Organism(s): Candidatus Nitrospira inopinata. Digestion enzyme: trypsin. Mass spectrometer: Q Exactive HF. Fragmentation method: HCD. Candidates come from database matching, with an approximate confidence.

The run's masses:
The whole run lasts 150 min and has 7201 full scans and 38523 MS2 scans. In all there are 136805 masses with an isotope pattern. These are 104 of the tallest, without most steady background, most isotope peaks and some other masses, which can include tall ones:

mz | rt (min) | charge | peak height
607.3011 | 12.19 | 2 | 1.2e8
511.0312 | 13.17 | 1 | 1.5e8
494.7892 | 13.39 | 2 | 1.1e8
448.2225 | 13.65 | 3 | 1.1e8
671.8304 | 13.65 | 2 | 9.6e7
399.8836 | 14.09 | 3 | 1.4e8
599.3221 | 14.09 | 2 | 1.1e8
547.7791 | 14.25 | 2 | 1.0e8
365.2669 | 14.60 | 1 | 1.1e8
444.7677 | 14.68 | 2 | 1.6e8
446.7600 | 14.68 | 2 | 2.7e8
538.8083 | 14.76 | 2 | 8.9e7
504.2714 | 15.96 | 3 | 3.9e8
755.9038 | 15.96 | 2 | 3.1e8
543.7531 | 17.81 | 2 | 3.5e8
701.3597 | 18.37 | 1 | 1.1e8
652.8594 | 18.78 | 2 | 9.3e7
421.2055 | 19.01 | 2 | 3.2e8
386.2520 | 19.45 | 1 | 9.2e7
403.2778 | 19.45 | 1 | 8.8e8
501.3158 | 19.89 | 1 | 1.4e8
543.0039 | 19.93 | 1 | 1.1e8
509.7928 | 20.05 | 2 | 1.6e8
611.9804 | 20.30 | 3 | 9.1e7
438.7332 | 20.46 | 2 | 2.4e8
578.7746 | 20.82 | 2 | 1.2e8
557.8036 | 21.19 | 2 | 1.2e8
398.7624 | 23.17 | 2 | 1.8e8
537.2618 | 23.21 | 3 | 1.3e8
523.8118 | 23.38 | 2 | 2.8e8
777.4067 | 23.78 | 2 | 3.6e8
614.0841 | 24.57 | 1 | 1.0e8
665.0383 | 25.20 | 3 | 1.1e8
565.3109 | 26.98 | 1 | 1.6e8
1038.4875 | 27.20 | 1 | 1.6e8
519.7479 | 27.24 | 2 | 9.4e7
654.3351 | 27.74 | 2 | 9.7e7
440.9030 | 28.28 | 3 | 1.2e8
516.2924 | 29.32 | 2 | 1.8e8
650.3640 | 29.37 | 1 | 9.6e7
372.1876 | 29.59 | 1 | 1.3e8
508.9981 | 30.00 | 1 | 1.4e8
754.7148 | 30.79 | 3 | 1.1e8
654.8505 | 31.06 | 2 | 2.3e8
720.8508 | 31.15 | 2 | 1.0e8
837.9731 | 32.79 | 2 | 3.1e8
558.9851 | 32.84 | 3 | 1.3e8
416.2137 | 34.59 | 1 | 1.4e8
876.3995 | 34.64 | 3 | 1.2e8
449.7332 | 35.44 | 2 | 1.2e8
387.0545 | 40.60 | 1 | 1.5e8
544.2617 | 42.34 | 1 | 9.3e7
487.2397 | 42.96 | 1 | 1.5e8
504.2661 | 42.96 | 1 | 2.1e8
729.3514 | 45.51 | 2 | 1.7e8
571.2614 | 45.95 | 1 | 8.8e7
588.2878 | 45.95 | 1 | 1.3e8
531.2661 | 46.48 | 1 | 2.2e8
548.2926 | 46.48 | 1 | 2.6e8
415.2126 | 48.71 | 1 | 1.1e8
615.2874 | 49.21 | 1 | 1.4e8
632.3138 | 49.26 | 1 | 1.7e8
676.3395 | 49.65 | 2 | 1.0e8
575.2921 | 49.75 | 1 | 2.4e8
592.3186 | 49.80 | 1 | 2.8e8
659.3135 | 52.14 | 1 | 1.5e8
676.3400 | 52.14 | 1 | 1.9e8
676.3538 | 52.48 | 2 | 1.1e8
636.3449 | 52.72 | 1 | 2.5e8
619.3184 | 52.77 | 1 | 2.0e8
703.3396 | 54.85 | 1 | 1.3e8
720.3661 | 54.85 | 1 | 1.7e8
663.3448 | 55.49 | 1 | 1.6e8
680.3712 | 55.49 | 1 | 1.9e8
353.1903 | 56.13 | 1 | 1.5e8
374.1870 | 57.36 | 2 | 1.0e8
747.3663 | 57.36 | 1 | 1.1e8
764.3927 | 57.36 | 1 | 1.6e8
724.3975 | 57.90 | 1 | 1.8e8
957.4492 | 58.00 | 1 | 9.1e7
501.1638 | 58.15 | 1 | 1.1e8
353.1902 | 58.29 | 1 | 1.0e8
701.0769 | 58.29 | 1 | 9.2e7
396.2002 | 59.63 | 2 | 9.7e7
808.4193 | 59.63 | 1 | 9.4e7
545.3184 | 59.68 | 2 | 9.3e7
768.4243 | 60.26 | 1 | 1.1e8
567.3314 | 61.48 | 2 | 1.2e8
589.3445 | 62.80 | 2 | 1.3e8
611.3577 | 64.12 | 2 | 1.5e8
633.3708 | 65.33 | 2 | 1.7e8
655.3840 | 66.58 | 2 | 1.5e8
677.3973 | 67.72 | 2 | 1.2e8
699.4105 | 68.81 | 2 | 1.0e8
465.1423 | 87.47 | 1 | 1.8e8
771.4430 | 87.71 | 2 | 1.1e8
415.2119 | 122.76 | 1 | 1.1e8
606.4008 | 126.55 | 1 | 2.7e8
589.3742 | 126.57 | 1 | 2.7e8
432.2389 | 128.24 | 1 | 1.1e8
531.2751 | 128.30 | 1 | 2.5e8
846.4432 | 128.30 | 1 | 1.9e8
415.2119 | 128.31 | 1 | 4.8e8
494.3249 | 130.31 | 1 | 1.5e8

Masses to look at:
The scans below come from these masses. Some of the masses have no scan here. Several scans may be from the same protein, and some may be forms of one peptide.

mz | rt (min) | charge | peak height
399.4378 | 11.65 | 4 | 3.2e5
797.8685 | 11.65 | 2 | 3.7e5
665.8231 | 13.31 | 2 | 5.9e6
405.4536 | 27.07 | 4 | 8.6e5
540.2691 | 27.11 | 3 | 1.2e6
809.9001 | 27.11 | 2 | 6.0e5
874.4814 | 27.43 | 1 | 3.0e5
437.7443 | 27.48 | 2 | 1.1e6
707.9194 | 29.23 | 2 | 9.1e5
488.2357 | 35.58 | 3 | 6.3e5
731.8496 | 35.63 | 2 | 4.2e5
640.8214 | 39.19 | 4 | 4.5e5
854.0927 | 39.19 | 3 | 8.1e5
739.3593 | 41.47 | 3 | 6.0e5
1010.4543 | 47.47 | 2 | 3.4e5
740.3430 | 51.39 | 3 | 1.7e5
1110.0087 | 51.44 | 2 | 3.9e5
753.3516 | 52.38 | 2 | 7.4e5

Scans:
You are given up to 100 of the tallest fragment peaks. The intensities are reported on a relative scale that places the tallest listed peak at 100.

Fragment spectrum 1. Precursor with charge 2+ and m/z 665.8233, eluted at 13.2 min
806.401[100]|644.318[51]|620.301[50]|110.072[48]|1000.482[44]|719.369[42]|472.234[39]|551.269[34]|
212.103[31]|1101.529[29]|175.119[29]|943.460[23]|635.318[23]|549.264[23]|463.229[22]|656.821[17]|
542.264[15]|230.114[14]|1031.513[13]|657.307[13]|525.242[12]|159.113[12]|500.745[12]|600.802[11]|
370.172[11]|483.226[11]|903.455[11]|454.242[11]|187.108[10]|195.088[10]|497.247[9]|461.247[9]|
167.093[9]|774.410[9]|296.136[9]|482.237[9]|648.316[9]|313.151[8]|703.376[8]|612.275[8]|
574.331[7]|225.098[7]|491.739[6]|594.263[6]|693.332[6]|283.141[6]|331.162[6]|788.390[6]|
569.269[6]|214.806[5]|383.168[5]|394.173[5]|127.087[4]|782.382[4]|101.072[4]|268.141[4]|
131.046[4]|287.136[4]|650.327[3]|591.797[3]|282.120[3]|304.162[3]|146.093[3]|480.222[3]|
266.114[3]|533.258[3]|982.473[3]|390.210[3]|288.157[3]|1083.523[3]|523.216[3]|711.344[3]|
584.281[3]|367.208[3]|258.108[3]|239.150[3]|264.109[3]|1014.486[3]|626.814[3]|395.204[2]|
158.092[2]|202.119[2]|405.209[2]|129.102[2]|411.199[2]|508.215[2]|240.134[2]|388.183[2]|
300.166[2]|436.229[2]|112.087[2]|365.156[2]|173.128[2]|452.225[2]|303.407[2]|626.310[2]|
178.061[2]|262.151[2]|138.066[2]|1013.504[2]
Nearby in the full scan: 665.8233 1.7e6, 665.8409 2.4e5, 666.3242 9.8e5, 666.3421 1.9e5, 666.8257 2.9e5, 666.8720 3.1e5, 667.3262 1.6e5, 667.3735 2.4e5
Matched peaks: 175.119 = y1, 304.162 = y2, 405.209 = y3, 549.264 = y5, 620.301 = y6, 719.369 = y7, 806.401 = y8, 943.460 = y9, 472.234 = y9^2, 1000.482 = y10, 500.745 = y10^2, 1101.529 = y11, 551.269 = y11^2, 600.802 = y12^2, 131.046 = b1, 230.114 = b2, 331.162 = b3, 388.183 = b4, 525.242 = b5, 612.275 = b6, 711.344 = b7, 782.382 = b8, 158.092 = y1-NH3, 287.136 = y2-NH3, 788.390 = y8-H2O, 463.229 = y9-H2O^2, 982.473 = y10-H2O, 491.739 = y10-H2O^2, 1083.523 = y11-H2O, 542.264 = y11-H2O^2, 591.797 = y12-H2O^2, 212.103 = b2-H2O, 313.151 = b3-H2O, 370.172 = b4-H2O, 594.263 = b6-H2O, 693.332 = b7-H2O, 411.199 = b9-H2O^2, 202.119 = a2, 497.247 = a5, 584.281 = a6, 656.821 = precursor-H2O^2, 657.307 = precursor-NH3^2, 159.113 = int. SV-CO, 167.093 = int. GH-CO, 187.108 = int. SV, 195.088 = int. GH, 225.098 = int. HS, 264.109 = int. GHS-H2O, 282.120 = int. GHS, 296.136 = int. TGH, 383.168 = int. TGHS, 395.204 = int. VTGH, 110.072 = immonium H, 112.087 = immonium R-NH3
Top hit: [Carbamyl]-SVTGHSVAGSTER (prob. 0.85)

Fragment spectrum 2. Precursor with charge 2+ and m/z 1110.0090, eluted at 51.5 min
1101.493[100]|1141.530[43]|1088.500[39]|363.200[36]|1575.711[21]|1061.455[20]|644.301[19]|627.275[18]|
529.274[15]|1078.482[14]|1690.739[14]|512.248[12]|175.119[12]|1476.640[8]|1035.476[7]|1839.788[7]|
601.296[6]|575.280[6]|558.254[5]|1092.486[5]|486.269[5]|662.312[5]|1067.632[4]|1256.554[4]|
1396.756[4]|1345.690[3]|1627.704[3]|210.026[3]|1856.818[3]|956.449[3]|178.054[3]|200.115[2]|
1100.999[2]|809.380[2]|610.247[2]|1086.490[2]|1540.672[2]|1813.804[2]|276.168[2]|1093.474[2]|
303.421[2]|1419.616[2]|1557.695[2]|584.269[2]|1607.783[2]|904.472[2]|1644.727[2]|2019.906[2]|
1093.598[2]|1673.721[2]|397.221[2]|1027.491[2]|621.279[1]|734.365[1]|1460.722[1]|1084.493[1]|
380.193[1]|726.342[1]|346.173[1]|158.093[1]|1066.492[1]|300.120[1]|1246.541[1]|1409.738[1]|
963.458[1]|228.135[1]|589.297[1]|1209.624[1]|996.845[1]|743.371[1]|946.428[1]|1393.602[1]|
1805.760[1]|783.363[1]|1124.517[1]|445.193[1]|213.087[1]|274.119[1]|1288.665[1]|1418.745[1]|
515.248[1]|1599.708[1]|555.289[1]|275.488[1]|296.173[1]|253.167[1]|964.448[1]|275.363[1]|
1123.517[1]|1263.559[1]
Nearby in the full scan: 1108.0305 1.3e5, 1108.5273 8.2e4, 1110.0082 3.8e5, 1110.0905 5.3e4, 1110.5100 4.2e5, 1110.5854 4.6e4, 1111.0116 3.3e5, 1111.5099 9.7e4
Matched peaks: 175.119 = y1, 276.168 = y2, 363.200 = y3, 575.280 = y5, 662.312 = y6, 809.380 = y7, 956.449 = y8, 1027.491 = y9, 1141.530 = y11, 1256.554 = y12, 1419.616 = y13, 1476.640 = y14, 1575.711 = y15, 1690.739 = y16, 1805.760 = y17, 2019.906 = y19, 200.115 = b1, 529.274 = b4, 644.301 = b5, 743.371 = b6, 963.458 = b8, 1078.482 = b9, 1263.559 = b12, 1557.695 = b14, 1644.727 = b15, 1856.818 = b17, 158.093 = y1-NH3, 346.173 = y3-NH3, 558.254 = y5-NH3, 1066.492 = y10-H2O, 1123.517 = y11-H2O, 1673.721 = y16-NH3, 296.173 = b2-NH3, 397.221 = b3-NH3, 512.248 = b4-NH3, 627.275 = b5-NH3, 726.342 = b6-NH3, 783.363 = b7-NH3, 946.428 = b8-NH3, 1061.455 = b9-NH3, 1246.541 = b12-NH3, 1393.602 = b13-NH3, 1540.672 = b14-NH3, 1627.704 = b15-NH3, 1839.788 = b17-NH3, 1100.999 = precursor-H2O^2, 1101.493 = precursor-NH3^2, 213.087 = int. PD, 300.120 = int. SPD, 445.193 = int. LTDD, 1124.517 = y11-H2O iso1
Top hit: [Carbamyl]-RLTDDVGYDGGAFFSPDSTR (prob. 0.90)

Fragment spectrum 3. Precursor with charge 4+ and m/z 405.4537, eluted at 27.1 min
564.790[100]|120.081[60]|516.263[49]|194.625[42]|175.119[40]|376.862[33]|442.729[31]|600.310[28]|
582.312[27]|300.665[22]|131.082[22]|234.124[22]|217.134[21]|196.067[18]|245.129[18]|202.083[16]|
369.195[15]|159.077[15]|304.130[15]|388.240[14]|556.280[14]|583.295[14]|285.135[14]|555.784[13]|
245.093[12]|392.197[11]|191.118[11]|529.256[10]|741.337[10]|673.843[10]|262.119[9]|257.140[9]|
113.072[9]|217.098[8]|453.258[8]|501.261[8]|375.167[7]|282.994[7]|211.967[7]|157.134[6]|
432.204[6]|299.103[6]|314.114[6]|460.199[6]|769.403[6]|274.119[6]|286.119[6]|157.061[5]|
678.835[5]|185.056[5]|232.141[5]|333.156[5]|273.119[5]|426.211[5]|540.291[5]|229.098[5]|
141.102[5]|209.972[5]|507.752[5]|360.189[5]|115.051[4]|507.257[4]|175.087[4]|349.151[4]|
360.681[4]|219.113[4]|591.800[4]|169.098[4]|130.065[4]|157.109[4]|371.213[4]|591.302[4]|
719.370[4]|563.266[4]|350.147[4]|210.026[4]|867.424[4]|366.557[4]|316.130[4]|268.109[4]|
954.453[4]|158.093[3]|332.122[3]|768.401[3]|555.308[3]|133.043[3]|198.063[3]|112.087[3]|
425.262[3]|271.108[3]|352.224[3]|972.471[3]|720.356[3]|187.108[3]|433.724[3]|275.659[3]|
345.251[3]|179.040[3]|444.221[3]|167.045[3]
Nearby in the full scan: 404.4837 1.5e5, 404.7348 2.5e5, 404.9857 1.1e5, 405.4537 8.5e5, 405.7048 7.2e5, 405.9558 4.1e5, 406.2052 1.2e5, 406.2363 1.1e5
Matched peaks: 175.119 = y1, 388.240 = y3, 194.625 = y3^2, 300.665 = y5^2, 369.195 = y6^2, 442.729 = y7^2, 516.263 = y8^2, 564.790 = y9^2, 376.862 = y9^3, 673.843 = y11^2, 159.077 = b2, 273.119 = b3, 157.109 = y1-H2O, 158.093 = y1-NH3, 371.213 = y3-NH3, 582.312 = y5-H2O, 583.295 = y5-NH3, 719.370 = y6-H2O, 720.356 = y6-NH3, 360.189 = y6-H2O^2, 360.681 = y6-NH3^2, 867.424 = y7-NH3, 433.724 = y7-H2O^2, 507.257 = y8-H2O^2, 507.752 = y8-NH3^2, 555.784 = y9-H2O^2, 556.280 = y9-NH3^2, 591.302 = y10-H2O^2, 591.800 = y10-NH3^2, 131.082 = a2, 141.102 = int. AP-CO, 169.098 = int. AP, 191.118 = int. FA-CO, 202.083 = int. SN, 217.134 = int. PF-CO, 219.113 = int. FA, 234.124 = int. NF-CO, 245.129 = int. PF, 257.140 = int. FH-CO, 262.119 = int. NF, 285.135 = int. FH, 333.156 = int. NFA, 349.151 = int. SNF, 350.147 = int. HPD, 392.197 = int. PFF, 426.211 = int. PDGR, 432.204 = int. FFH, 529.256 = int. PFFH, 741.337 = int. PFFHPD, 112.087 = immonium R-NH3, 120.081 = immonium F
Top hit: ASNFAPFFHPDGRR (prob. 0.99)

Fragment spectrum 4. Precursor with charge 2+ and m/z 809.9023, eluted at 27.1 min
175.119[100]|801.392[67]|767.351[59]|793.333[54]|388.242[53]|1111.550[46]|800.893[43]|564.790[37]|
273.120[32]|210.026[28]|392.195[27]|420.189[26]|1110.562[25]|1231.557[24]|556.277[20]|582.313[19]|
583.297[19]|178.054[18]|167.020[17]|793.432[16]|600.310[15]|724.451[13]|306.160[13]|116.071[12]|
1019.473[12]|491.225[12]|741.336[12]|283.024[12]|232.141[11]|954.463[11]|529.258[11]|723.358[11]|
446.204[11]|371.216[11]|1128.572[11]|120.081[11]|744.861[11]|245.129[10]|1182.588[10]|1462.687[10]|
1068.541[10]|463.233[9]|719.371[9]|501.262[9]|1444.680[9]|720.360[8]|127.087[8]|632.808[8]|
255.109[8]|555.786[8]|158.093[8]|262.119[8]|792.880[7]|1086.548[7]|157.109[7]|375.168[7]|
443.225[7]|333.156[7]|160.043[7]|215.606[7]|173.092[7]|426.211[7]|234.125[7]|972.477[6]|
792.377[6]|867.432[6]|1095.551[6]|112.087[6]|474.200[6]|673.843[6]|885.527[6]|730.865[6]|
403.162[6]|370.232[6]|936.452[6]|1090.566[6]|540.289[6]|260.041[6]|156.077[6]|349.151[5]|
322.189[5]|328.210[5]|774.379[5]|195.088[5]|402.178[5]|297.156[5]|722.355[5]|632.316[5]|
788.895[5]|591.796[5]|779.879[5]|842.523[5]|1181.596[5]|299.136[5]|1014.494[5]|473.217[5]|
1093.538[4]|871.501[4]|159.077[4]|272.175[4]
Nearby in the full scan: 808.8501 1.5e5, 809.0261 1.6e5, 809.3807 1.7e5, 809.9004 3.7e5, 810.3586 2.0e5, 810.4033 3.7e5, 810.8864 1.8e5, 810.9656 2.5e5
Same neutral mass as scan 3, at another charge and at about the same time. The peaks in common include scan 3's b2, b3, y1, y3, y9^2 and y11^2.
Matched peaks: 175.119 = y1, 388.242 = y3, 1128.572 = y9, 564.790 = y9^2, 673.843 = y11^2, 730.865 = y12^2, 774.379 = y13^2, 159.077 = b2, 273.120 = b3, 420.189 = b4, 491.225 = b5, 1019.473 = b9, 1231.557 = b11, 1444.680 = b13, 157.109 = y1-H2O, 158.093 = y1-NH3, 370.232 = y3-H2O, 371.216 = y3-NH3, 582.313 = y5-H2O, 583.297 = y5-NH3, 719.371 = y6-H2O, 720.360 = y6-NH3, 1014.494 = y8-NH3, 1110.562 = y9-H2O, 1111.550 = y9-NH3, 555.786 = y9-H2O^2, 556.277 = y9-NH3^2, 1181.596 = y10-H2O, 1182.588 = y10-NH3, 591.796 = y10-NH3^2, 722.355 = y12-NH3^2, 255.109 = b3-H2O, 402.178 = b4-H2O, 403.162 = b4-NH3, 473.217 = b5-H2O, 474.200 = b5-NH3, 392.195 = a4, 463.233 = a5, 800.893 = precursor-H2O^2, 801.392 = precursor-NH3^2, 234.125 = int. NF-CO, 245.129 = int. PF, 262.119 = int. NF, 333.156 = int. NFA, 349.151 = int. SNF, 426.211 = int. PDGR, 529.258 = int. PFFH, 741.336 = int. PFFHPD, 112.087 = immonium R-NH3, 120.081 = immonium F
Top hit: ASNFAPFFHPDGRR (prob. 0.99)

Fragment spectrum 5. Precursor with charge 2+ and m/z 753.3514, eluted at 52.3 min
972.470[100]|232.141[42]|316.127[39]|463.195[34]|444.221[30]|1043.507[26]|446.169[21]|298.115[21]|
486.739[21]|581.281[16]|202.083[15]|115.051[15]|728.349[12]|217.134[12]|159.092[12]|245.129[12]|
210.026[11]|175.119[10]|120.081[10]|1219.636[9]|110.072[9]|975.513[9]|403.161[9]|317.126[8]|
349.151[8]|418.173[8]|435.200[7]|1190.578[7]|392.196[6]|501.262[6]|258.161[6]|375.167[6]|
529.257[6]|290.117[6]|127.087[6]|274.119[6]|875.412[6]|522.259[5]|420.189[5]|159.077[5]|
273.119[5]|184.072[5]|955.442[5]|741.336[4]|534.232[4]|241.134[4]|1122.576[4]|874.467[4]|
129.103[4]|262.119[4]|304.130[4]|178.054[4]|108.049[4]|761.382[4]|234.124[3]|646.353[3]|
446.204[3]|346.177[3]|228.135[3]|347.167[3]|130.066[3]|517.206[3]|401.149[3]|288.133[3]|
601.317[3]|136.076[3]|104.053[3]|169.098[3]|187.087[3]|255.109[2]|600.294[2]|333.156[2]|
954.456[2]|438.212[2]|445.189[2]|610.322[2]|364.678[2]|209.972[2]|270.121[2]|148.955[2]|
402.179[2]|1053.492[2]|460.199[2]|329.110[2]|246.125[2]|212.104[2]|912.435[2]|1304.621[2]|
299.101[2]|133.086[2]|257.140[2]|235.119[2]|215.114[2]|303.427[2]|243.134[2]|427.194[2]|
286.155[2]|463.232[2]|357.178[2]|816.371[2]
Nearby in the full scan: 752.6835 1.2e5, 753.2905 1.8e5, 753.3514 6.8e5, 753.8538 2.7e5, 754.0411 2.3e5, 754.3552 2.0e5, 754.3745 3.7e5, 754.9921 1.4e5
Matched peaks: 175.119 = y1, 232.141 = y2, 347.167 = y3, 444.221 = y4, 581.281 = y5, 728.349 = y6, 364.678 = y6^2, 875.412 = y7, 438.212 = y7^2, 972.470 = y8, 486.739 = y8^2, 1043.507 = y9, 522.259 = y9^2, 1190.578 = y10, 1304.621 = y11, 115.051 = b1, 202.083 = b2, 316.127 = b3, 463.195 = b4, 534.232 = b5, 215.114 = y2-NH3, 427.194 = y4-NH3, 954.456 = y8-H2O, 955.442 = y8-NH3, 184.072 = b2-H2O, 298.115 = b3-H2O, 299.101 = b3-NH3, 445.189 = b4-H2O, 446.169 = b4-NH3, 517.206 = b5-NH3, 288.133 = a3, 435.200 = a4, 169.098 = int. AP, 217.134 = int. PF-CO, 234.124 = int. NF-CO, 235.119 = int. HP, 245.129 = int. PF, 262.119 = int. NF, 333.156 = int. NFA, 349.151 = int. SNF, 392.196 = int. PFF, 420.189 = int. SNFA, 463.232 = int. FAPF, 529.257 = int. PFFH, 741.336 = int. PFFHPD, 110.072 = immonium H, 120.081 = immonium F
Top hit: [Carbamyl]-ASNFAPFFHPDGR (prob. 0.85)

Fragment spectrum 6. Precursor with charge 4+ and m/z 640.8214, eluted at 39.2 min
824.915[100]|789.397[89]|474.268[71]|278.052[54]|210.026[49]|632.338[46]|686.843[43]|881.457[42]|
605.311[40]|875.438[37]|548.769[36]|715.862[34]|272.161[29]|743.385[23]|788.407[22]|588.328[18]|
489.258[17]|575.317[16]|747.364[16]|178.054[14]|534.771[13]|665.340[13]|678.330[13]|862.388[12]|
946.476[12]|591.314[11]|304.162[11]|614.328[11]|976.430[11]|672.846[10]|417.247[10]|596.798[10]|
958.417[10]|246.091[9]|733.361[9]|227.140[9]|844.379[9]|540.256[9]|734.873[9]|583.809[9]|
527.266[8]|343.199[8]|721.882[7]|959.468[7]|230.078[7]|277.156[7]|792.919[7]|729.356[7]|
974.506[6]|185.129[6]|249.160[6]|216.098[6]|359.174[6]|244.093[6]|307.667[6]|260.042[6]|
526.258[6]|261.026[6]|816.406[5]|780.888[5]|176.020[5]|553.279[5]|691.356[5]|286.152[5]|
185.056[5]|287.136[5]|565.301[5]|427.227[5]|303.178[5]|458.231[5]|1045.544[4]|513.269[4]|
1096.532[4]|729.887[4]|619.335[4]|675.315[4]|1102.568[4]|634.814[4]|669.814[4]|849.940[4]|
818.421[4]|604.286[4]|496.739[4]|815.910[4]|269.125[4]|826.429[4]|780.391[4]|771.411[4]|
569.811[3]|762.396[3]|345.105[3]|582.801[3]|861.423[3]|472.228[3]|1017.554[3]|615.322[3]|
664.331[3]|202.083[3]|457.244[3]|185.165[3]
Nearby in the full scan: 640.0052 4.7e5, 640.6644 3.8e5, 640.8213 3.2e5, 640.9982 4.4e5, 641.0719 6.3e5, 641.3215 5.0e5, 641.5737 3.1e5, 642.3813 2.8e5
Matched peaks: 304.162 = y2, 417.247 = y3, 474.268 = y4, 575.317 = y5, 632.338 = y6, 747.364 = y7, 862.388 = y8, 976.430 = y9, 244.093 = b2, 959.468 = b8, 1096.532 = b9, 548.769 = b9^2, 605.311 = b10^2, 686.843 = b11^2, 458.231 = b11^3, 743.385 = b12^2, 792.919 = b13^2, 849.940 = b14^2, 286.152 = y2-H2O, 287.136 = y2-NH3, 457.244 = y4-NH3, 614.328 = y6-H2O, 307.667 = y6-H2O^2, 729.356 = y7-H2O, 844.379 = y8-H2O, 958.417 = y9-H2O, 540.256 = b9-NH3^2, 596.798 = b10-NH3^2, 678.330 = b11-NH3^2, 734.873 = b12-NH3^2, 216.098 = a2, 272.161 = int. TGL, 345.105 = int. NDD
Top hit: NEK[Carbamyl]GRPSFHLYLVNDDGTGLER (prob. 0.60)

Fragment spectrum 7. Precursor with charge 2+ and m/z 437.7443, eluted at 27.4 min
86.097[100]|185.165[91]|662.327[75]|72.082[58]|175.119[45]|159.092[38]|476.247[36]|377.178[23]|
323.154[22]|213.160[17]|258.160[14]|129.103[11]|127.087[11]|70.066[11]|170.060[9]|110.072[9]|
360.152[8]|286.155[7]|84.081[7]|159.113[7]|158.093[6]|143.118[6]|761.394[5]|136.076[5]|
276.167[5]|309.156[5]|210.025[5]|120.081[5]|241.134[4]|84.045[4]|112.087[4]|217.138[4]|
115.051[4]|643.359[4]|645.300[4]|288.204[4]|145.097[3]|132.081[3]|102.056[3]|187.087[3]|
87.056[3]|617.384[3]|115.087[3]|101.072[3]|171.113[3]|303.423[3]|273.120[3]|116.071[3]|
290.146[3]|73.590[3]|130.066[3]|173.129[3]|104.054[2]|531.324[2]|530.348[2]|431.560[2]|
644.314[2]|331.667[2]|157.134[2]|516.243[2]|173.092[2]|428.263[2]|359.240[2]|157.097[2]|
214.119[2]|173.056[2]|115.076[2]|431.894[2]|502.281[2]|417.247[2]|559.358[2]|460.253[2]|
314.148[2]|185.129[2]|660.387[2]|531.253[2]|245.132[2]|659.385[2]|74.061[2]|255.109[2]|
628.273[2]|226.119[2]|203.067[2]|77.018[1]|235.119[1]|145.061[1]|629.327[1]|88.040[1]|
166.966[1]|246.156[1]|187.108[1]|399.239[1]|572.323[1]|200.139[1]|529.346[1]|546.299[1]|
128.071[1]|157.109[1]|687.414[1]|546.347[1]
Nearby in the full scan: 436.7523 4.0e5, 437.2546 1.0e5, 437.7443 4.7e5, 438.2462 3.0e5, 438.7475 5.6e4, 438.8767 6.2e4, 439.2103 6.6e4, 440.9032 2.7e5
Matched peaks: 175.119 = y1, 290.146 = y2, 377.178 = y3, 476.247 = y4, 662.327 = y5, 331.667 = y5^2, 761.394 = y6, 213.160 = b2, 399.239 = b3, 157.109 = y1-H2O, 158.093 = y1-NH3, 273.120 = y2-NH3, 360.152 = y3-NH3, 644.314 = y5-H2O, 645.300 = y5-NH3, 323.154 = y5-NH3^2, 185.165 = a2, 159.113 = int. VS-CO, 187.108 = int. VS, 203.067 = int. SD, 258.160 = int. VW-CO, 286.155 = int. VW, 72.082 = immonium V, 86.097 = immonium L/I, 88.040 = immonium D, 112.087 = immonium R-NH3, 159.092 = immonium W
Top hit: LVWVSDR (prob. 0.99)

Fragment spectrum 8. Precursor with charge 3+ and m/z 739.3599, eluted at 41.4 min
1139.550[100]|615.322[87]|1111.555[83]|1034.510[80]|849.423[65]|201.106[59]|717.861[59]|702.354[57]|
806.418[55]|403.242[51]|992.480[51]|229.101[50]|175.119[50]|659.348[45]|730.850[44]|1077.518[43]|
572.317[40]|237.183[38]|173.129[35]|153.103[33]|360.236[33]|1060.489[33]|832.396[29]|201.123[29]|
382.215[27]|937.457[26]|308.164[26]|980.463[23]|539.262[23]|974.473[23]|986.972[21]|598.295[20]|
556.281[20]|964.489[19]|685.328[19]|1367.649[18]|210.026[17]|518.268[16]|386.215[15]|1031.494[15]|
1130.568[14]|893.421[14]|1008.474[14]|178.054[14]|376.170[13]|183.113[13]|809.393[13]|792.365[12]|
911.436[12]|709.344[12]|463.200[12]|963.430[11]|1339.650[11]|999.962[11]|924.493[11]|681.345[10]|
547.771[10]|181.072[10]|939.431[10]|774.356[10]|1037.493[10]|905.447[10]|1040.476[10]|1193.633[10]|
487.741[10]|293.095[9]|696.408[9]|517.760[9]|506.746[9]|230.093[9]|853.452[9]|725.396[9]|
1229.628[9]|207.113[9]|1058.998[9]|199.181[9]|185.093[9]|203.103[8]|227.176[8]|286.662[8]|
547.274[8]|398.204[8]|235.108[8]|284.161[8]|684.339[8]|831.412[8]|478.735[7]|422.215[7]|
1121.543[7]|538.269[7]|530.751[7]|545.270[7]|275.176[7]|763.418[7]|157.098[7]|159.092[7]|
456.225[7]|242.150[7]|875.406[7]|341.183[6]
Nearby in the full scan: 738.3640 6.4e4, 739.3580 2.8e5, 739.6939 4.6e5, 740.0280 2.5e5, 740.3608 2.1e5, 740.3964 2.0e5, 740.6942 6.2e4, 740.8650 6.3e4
Matched peaks: 175.119 = y1, 403.242 = y3, 518.268 = y4, 615.322 = y5, 308.164 = y5^2, 702.354 = y6, 849.423 = y7, 980.463 = y8, 1077.518 = y9, 539.262 = y9^2, 893.421 = y15^2, 1008.474 = y17^2, 1058.998 = y18^2, 201.123 = b2, 905.447 = b8, 992.480 = b9, 1139.550 = b10, 1367.649 = b12, 386.215 = y3-NH3, 598.295 = y5-NH3, 684.339 = y6-H2O, 685.328 = y6-NH3, 831.412 = y7-H2O, 832.396 = y7-NH3, 963.430 = y8-NH3, 1060.489 = y9-NH3, 530.751 = y9-NH3^2, 999.962 = y17-NH3^2, 183.113 = b2-H2O, 284.161 = b3-H2O, 974.473 = b9-H2O, 487.741 = b9-H2O^2, 1121.543 = b10-H2O, 792.365 = b14-H2O^2, 173.129 = a2, 964.489 = a9, 1111.555 = a10, 1339.650 = a12, 157.098 = int. SP-CO, 185.093 = int. SP, 201.106 = int. PM-CO, 203.103 = int. TT, 207.113 = int. SF-CO, 229.101 = int. PM, 235.108 = int. SF, 376.170 = int. FPM, 463.200 = int. SFPM
Top hit: VTTEGRFNSFPMFSPDGK[Carbamyl]R (prob. 0.90)

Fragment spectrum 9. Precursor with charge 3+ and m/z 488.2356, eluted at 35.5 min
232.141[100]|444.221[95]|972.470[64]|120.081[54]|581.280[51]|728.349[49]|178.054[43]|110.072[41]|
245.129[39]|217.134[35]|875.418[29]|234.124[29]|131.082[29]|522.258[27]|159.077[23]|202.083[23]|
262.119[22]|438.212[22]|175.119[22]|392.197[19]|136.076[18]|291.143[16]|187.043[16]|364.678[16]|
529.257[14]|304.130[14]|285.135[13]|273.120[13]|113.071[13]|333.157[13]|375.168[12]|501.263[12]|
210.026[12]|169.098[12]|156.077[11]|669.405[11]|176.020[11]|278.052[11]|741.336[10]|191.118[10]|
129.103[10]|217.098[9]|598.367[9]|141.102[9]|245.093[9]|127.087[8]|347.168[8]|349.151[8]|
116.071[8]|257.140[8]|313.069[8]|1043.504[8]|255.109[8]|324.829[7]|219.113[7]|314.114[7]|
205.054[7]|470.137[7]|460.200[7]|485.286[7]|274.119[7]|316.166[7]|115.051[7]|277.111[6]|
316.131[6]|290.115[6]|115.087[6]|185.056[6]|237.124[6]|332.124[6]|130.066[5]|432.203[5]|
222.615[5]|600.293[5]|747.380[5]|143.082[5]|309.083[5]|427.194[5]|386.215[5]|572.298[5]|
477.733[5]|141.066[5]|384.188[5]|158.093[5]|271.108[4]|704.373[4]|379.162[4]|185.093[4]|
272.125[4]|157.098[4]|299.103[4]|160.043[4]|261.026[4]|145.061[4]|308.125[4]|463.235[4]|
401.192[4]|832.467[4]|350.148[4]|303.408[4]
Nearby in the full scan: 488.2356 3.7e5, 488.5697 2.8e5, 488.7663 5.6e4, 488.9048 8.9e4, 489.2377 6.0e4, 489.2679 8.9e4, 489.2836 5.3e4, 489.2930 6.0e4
Compared with scan 5, this peptide measures about 43.00 Da lighter. Recurring here: that scan's y5, y6, y6^2, y7, y7^2, y8, y9 and y9^2. Moved by the same mass: scan 5's b2 to 159.077, b3 to 273.120.
Matched peaks: 175.119 = y1, 232.141 = y2, 347.168 = y3, 444.221 = y4, 222.615 = y4^2, 581.280 = y5, 291.143 = y5^2, 728.349 = y6, 364.678 = y6^2, 875.418 = y7, 438.212 = y7^2, 972.470 = y8, 1043.504 = y9, 522.258 = y9^2, 159.077 = b2, 273.120 = b3, 158.093 = y1-NH3, 427.194 = y4-NH3, 477.733 = y8-H2O^2, 141.066 = b2-H2O, 255.109 = b3-H2O, 131.082 = a2, 141.102 = int. AP-CO, 169.098 = int. AP, 191.118 = int. FA-CO, 202.083 = int. SN, 217.134 = int. PF-CO, 219.113 = int. FA, 234.124 = int. NF-CO, 245.129 = int. PF, 257.140 = int. FH-CO, 262.119 = int. NF, 285.135 = int. FH, 316.166 = int. FAP, 333.157 = int. NFA, 349.151 = int. SNF, 350.148 = int. HPD, 392.197 = int. PFF, 432.203 = int. FFH, 463.235 = int. FAPF, 529.257 = int. PFFH, 741.336 = int. PFFHPD, 110.072 = immonium H, 120.081 = immonium F
Top hit: ASNFAPFFHPDGR (prob. 0.99)

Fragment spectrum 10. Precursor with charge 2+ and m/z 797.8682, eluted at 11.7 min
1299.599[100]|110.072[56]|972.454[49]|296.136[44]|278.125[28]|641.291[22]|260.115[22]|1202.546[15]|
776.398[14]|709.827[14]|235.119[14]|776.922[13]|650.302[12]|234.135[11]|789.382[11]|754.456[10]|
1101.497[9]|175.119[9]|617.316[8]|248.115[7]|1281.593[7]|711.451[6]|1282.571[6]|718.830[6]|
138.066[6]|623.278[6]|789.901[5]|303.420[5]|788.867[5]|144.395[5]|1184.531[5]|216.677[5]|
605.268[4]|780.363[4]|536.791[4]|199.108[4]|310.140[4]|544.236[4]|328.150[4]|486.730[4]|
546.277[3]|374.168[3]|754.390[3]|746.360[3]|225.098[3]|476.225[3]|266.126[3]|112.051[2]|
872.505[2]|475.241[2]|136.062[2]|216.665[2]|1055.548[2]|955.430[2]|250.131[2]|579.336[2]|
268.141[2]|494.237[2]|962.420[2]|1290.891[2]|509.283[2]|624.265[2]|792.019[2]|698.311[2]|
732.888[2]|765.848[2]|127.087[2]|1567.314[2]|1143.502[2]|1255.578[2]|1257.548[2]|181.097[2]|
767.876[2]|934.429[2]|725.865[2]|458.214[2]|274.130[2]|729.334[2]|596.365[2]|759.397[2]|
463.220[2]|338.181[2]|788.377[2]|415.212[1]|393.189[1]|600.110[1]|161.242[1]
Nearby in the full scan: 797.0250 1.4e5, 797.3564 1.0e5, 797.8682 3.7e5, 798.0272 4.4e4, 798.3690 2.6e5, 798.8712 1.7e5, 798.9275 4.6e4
Matched peaks: 175.119 = y1, 338.181 = y2, 475.241 = y3, 546.277 = y4, 617.316 = y5, 746.360 = y6, 972.454 = y8, 486.730 = y8^2, 1101.497 = y9, 1202.546 = y10, 1299.599 = y11, 650.302 = y11^2, 718.830 = y12^2, 296.136 = b3, 393.189 = b4, 494.237 = b5, 623.278 = b6, 1257.548 = b12, 458.214 = y3-NH3, 729.334 = y6-NH3, 955.430 = y8-NH3, 1184.531 = y10-H2O, 1281.593 = y11-H2O, 1282.571 = y11-NH3, 641.291 = y11-H2O^2, 709.827 = y12-H2O^2, 278.125 = b3-H2O, 476.225 = b5-H2O, 605.268 = b6-H2O, 268.141 = a3, 788.867 = precursor-H2O^2, 181.097 = int. PT-H2O, 199.108 = int. PT, 225.098 = int. SH, 235.119 = int. HP, 310.140 = int. PTE-H2O, 328.150 = int. PTE, 110.072 = immonium H
Top hit: ASHPTEPEEAAHYR (prob. 0.99)

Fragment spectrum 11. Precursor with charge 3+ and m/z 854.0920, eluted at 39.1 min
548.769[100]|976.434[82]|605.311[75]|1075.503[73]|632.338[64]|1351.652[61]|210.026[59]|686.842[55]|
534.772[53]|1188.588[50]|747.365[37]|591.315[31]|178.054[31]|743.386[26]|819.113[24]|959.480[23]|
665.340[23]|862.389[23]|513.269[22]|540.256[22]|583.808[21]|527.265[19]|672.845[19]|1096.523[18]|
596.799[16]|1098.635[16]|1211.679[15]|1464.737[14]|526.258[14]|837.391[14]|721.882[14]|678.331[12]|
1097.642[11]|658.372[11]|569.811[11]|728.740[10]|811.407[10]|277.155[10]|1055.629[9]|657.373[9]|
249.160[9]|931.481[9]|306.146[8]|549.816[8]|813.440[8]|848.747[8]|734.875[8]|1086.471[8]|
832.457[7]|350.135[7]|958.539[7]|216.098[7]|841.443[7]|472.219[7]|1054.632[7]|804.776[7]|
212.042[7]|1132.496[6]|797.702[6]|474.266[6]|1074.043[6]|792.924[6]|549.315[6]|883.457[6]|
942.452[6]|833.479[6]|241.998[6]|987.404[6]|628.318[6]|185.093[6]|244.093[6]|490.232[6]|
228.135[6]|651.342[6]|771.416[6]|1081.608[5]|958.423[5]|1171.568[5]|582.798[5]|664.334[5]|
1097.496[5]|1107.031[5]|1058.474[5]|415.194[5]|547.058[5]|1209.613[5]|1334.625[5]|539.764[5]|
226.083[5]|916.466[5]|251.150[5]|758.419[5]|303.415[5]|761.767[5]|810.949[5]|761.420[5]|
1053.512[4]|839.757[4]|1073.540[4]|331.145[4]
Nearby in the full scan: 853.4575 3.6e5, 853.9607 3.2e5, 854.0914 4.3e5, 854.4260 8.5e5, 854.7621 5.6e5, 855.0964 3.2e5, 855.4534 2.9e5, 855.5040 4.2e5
Matched peaks: 474.266 = y4, 632.338 = y6, 747.365 = y7, 862.389 = y8, 976.434 = y9, 1075.503 = y10, 1188.588 = y11, 1351.652 = y12, 1464.737 = y13, 1073.540 = y19^2, 244.093 = b2, 415.194 = b3, 472.219 = b4, 628.318 = b5, 959.480 = b8, 1096.523 = b9, 548.769 = b9^2, 1209.613 = b10, 605.311 = b10^2, 686.842 = b11^2, 743.386 = b12^2, 792.924 = b13^2, 958.423 = y9-H2O, 1058.474 = y10-NH3, 1171.568 = y11-NH3, 1334.625 = y12-NH3, 226.083 = b2-H2O, 306.146 = b5-NH3^2, 942.452 = b8-NH3, 539.764 = b9-H2O^2, 540.256 = b9-NH3^2, 596.799 = b10-NH3^2, 678.331 = b11-NH3^2, 734.875 = b12-NH3^2, 216.098 = a2, 931.481 = a8, 185.093 = int. PS, 249.160 = int. LY-CO, 251.150 = int. HL, 277.155 = int. LY, 1074.043 = y19^2 iso1
Top hit: NEK[Carbamyl]GRPSFHLYLVNDDGTGLER (prob. 0.90)

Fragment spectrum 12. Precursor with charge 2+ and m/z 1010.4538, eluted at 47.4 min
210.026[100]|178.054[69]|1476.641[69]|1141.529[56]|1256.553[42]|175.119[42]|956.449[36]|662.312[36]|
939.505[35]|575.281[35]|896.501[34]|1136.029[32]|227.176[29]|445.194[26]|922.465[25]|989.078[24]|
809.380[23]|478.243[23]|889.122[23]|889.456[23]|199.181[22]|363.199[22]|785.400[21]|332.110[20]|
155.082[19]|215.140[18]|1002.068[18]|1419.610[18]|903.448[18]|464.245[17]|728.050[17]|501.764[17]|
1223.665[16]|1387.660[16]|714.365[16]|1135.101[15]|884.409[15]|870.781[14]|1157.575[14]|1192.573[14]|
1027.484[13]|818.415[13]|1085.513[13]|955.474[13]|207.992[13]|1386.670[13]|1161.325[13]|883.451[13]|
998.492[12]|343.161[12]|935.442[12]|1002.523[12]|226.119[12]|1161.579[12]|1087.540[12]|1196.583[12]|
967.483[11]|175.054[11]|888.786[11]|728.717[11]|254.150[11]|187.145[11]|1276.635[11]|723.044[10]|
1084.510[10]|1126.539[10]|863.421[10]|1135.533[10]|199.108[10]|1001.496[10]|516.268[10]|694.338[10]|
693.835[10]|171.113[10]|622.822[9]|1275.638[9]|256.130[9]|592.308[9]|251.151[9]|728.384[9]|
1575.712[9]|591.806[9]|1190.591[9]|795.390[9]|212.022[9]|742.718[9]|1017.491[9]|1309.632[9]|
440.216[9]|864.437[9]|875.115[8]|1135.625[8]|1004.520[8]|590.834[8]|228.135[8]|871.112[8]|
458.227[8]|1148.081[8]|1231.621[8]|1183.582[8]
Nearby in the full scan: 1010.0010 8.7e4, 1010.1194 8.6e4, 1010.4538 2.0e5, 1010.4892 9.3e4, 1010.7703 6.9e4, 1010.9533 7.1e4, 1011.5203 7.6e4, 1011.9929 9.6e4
Compared with scan 2, the neutral mass is about 199.11 Da lighter. The peaks in common include that scan's y7, y8, y9, y11, y12, y13, y14 and y15. Moved by the same mass: scan 2's b5 to 445.194 (b4 here).
Matched peaks: 175.119 = y1, 363.199 = y3, 575.281 = y5, 662.312 = y6, 809.380 = y7, 956.449 = y8, 1027.484 = y9, 1084.510 = y10, 1141.529 = y11, 1256.553 = y12, 1419.610 = y13, 1476.641 = y14, 1575.712 = y15, 215.140 = b2, 445.194 = b4, 187.145 = a2, 332.110 = int. TDD, 1085.513 = y10 iso1
Top hit: LTDDVGYDGGAFFSPDSTR (prob. 0.99)

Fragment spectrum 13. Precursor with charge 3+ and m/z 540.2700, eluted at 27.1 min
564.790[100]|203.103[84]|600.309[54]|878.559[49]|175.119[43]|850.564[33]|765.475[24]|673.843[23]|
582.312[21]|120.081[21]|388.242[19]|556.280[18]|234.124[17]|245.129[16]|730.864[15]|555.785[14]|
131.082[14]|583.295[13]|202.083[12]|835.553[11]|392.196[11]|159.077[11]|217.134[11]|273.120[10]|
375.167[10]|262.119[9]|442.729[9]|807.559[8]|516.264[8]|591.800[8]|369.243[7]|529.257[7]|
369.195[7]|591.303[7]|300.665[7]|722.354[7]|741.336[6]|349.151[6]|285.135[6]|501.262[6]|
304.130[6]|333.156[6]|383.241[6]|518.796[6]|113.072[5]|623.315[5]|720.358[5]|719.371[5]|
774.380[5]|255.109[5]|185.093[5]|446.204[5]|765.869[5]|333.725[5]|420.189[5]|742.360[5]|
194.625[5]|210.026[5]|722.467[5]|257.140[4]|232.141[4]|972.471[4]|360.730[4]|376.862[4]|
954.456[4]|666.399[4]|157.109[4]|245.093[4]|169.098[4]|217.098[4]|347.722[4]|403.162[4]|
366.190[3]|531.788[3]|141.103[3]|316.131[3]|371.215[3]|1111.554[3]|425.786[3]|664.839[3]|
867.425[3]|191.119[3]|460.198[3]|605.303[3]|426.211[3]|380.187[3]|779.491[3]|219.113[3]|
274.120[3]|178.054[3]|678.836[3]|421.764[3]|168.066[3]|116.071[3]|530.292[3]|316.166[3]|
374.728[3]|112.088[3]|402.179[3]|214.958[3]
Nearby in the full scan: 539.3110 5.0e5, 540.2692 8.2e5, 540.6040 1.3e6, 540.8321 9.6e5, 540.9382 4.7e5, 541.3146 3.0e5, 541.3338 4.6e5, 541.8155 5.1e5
Same neutral mass as scan 4, in a different charge state and at about the same time. Recurring here: scan 4's b3, b4, y1, y3, y9^2, y11^2, y12^2 and y13^2.
Matched peaks: 175.119 = y1, 388.242 = y3, 194.625 = y3^2, 300.665 = y5^2, 369.195 = y6^2, 442.729 = y7^2, 516.264 = y8^2, 564.790 = y9^2, 600.309 = y10^2, 673.843 = y11^2, 730.864 = y12^2, 774.380 = y13^2, 159.077 = b2, 273.120 = b3, 420.189 = b4, 157.109 = y1-H2O, 371.215 = y3-NH3, 582.312 = y5-H2O, 583.295 = y5-NH3, 719.371 = y6-H2O, 720.358 = y6-NH3, 867.425 = y7-NH3, 1111.554 = y9-NH3, 555.785 = y9-H2O^2, 556.280 = y9-NH3^2, 591.303 = y10-H2O^2, 591.800 = y10-NH3^2, 664.839 = y11-H2O^2, 722.354 = y12-NH3^2, 765.869 = y13-NH3^2, 255.109 = b3-H2O, 402.179 = b4-H2O, 403.162 = b4-NH3, 131.082 = a2, 392.196 = a4, 141.103 = int. AP-CO, 169.098 = int. AP, 191.119 = int. FA-CO, 202.083 = int. SN, 217.134 = int. PF-CO, 219.113 = int. FA, 234.124 = int. NF-CO, 245.129 = int. PF, 257.140 = int. FH-CO, 262.119 = int. NF, 285.135 = int. FH, 316.166 = int. FAP, 333.156 = int. NFA, 349.151 = int. SNF, 426.211 = int. PDGR, 529.257 = int. PFFH, 741.336 = int. PFFHPD, 112.088 = immonium R-NH3, 120.081 = immonium F
Top hit: ASNFAPFFHPDGRR (prob. 0.99)

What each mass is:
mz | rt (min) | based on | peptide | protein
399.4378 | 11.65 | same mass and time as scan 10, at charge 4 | ASHPTEPEEAAHYR | TolB protein (A0A0S4KSI6)
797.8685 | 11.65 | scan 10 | ASHPTEPEEAAHYR | TolB protein (A0A0S4KSI6)
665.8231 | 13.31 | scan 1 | [Carbamyl]-SVTGHSVAGSTER | TolB protein (A0A0S4KSI6)
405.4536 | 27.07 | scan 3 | ASNFAPFFHPDGRR | TolB protein (A0A0S4KSI6)
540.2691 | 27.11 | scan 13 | ASNFAPFFHPDGRR | TolB protein (A0A0S4KSI6)
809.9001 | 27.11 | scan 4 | ASNFAPFFHPDGRR | TolB protein (A0A0S4KSI6)
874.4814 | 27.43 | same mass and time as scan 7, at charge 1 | LVWVSDR | TolB protein (A0A0S4KSI6)
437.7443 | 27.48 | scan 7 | LVWVSDR | TolB protein (A0A0S4KSI6)
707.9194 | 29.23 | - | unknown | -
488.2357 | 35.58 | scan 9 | ASNFAPFFHPDGR | TolB protein (A0A0S4KSI6)
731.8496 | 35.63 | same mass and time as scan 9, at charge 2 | ASNFAPFFHPDGR | TolB protein (A0A0S4KSI6)
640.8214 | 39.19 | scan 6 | NEK[Carbamyl]GRPSFHLYLVNDDGTGLER (uncertain) | TolB protein (A0A0S4KSI6), if the peptide is right
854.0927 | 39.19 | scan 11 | NEK[Carbamyl]GRPSFHLYLVNDDGTGLER | TolB protein (A0A0S4KSI6)
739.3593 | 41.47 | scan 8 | VTTEGRFNSFPMFSPDGK[Carbamyl]R | TolB protein (A0A0S4KSI6)
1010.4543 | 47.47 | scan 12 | LTDDVGYDGGAFFSPDSTR | TolB protein (A0A0S4KSI6)
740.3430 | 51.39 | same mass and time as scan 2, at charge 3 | [Carbamyl]-RLTDDVGYDGGAFFSPDSTR | TolB protein (A0A0S4KSI6)
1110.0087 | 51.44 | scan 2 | [Carbamyl]-RLTDDVGYDGGAFFSPDSTR | TolB protein (A0A0S4KSI6)
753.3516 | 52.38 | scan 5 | [Carbamyl]-ASNFAPFFHPDGR | TolB protein (A0A0S4KSI6)

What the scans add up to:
- Scans 1, 2, 3, 4, 5, 7, 8, 9, 10, 11, 12 and 13: 9 peptides of TolB protein (NITINOP_1163, A0A0S4KSI6, Candidatus Nitrospira). These scans cover residues 36-48, 221-240, 245-258, 291-304 and 315-362 of its 379 residues. Scan 6 may belong here too.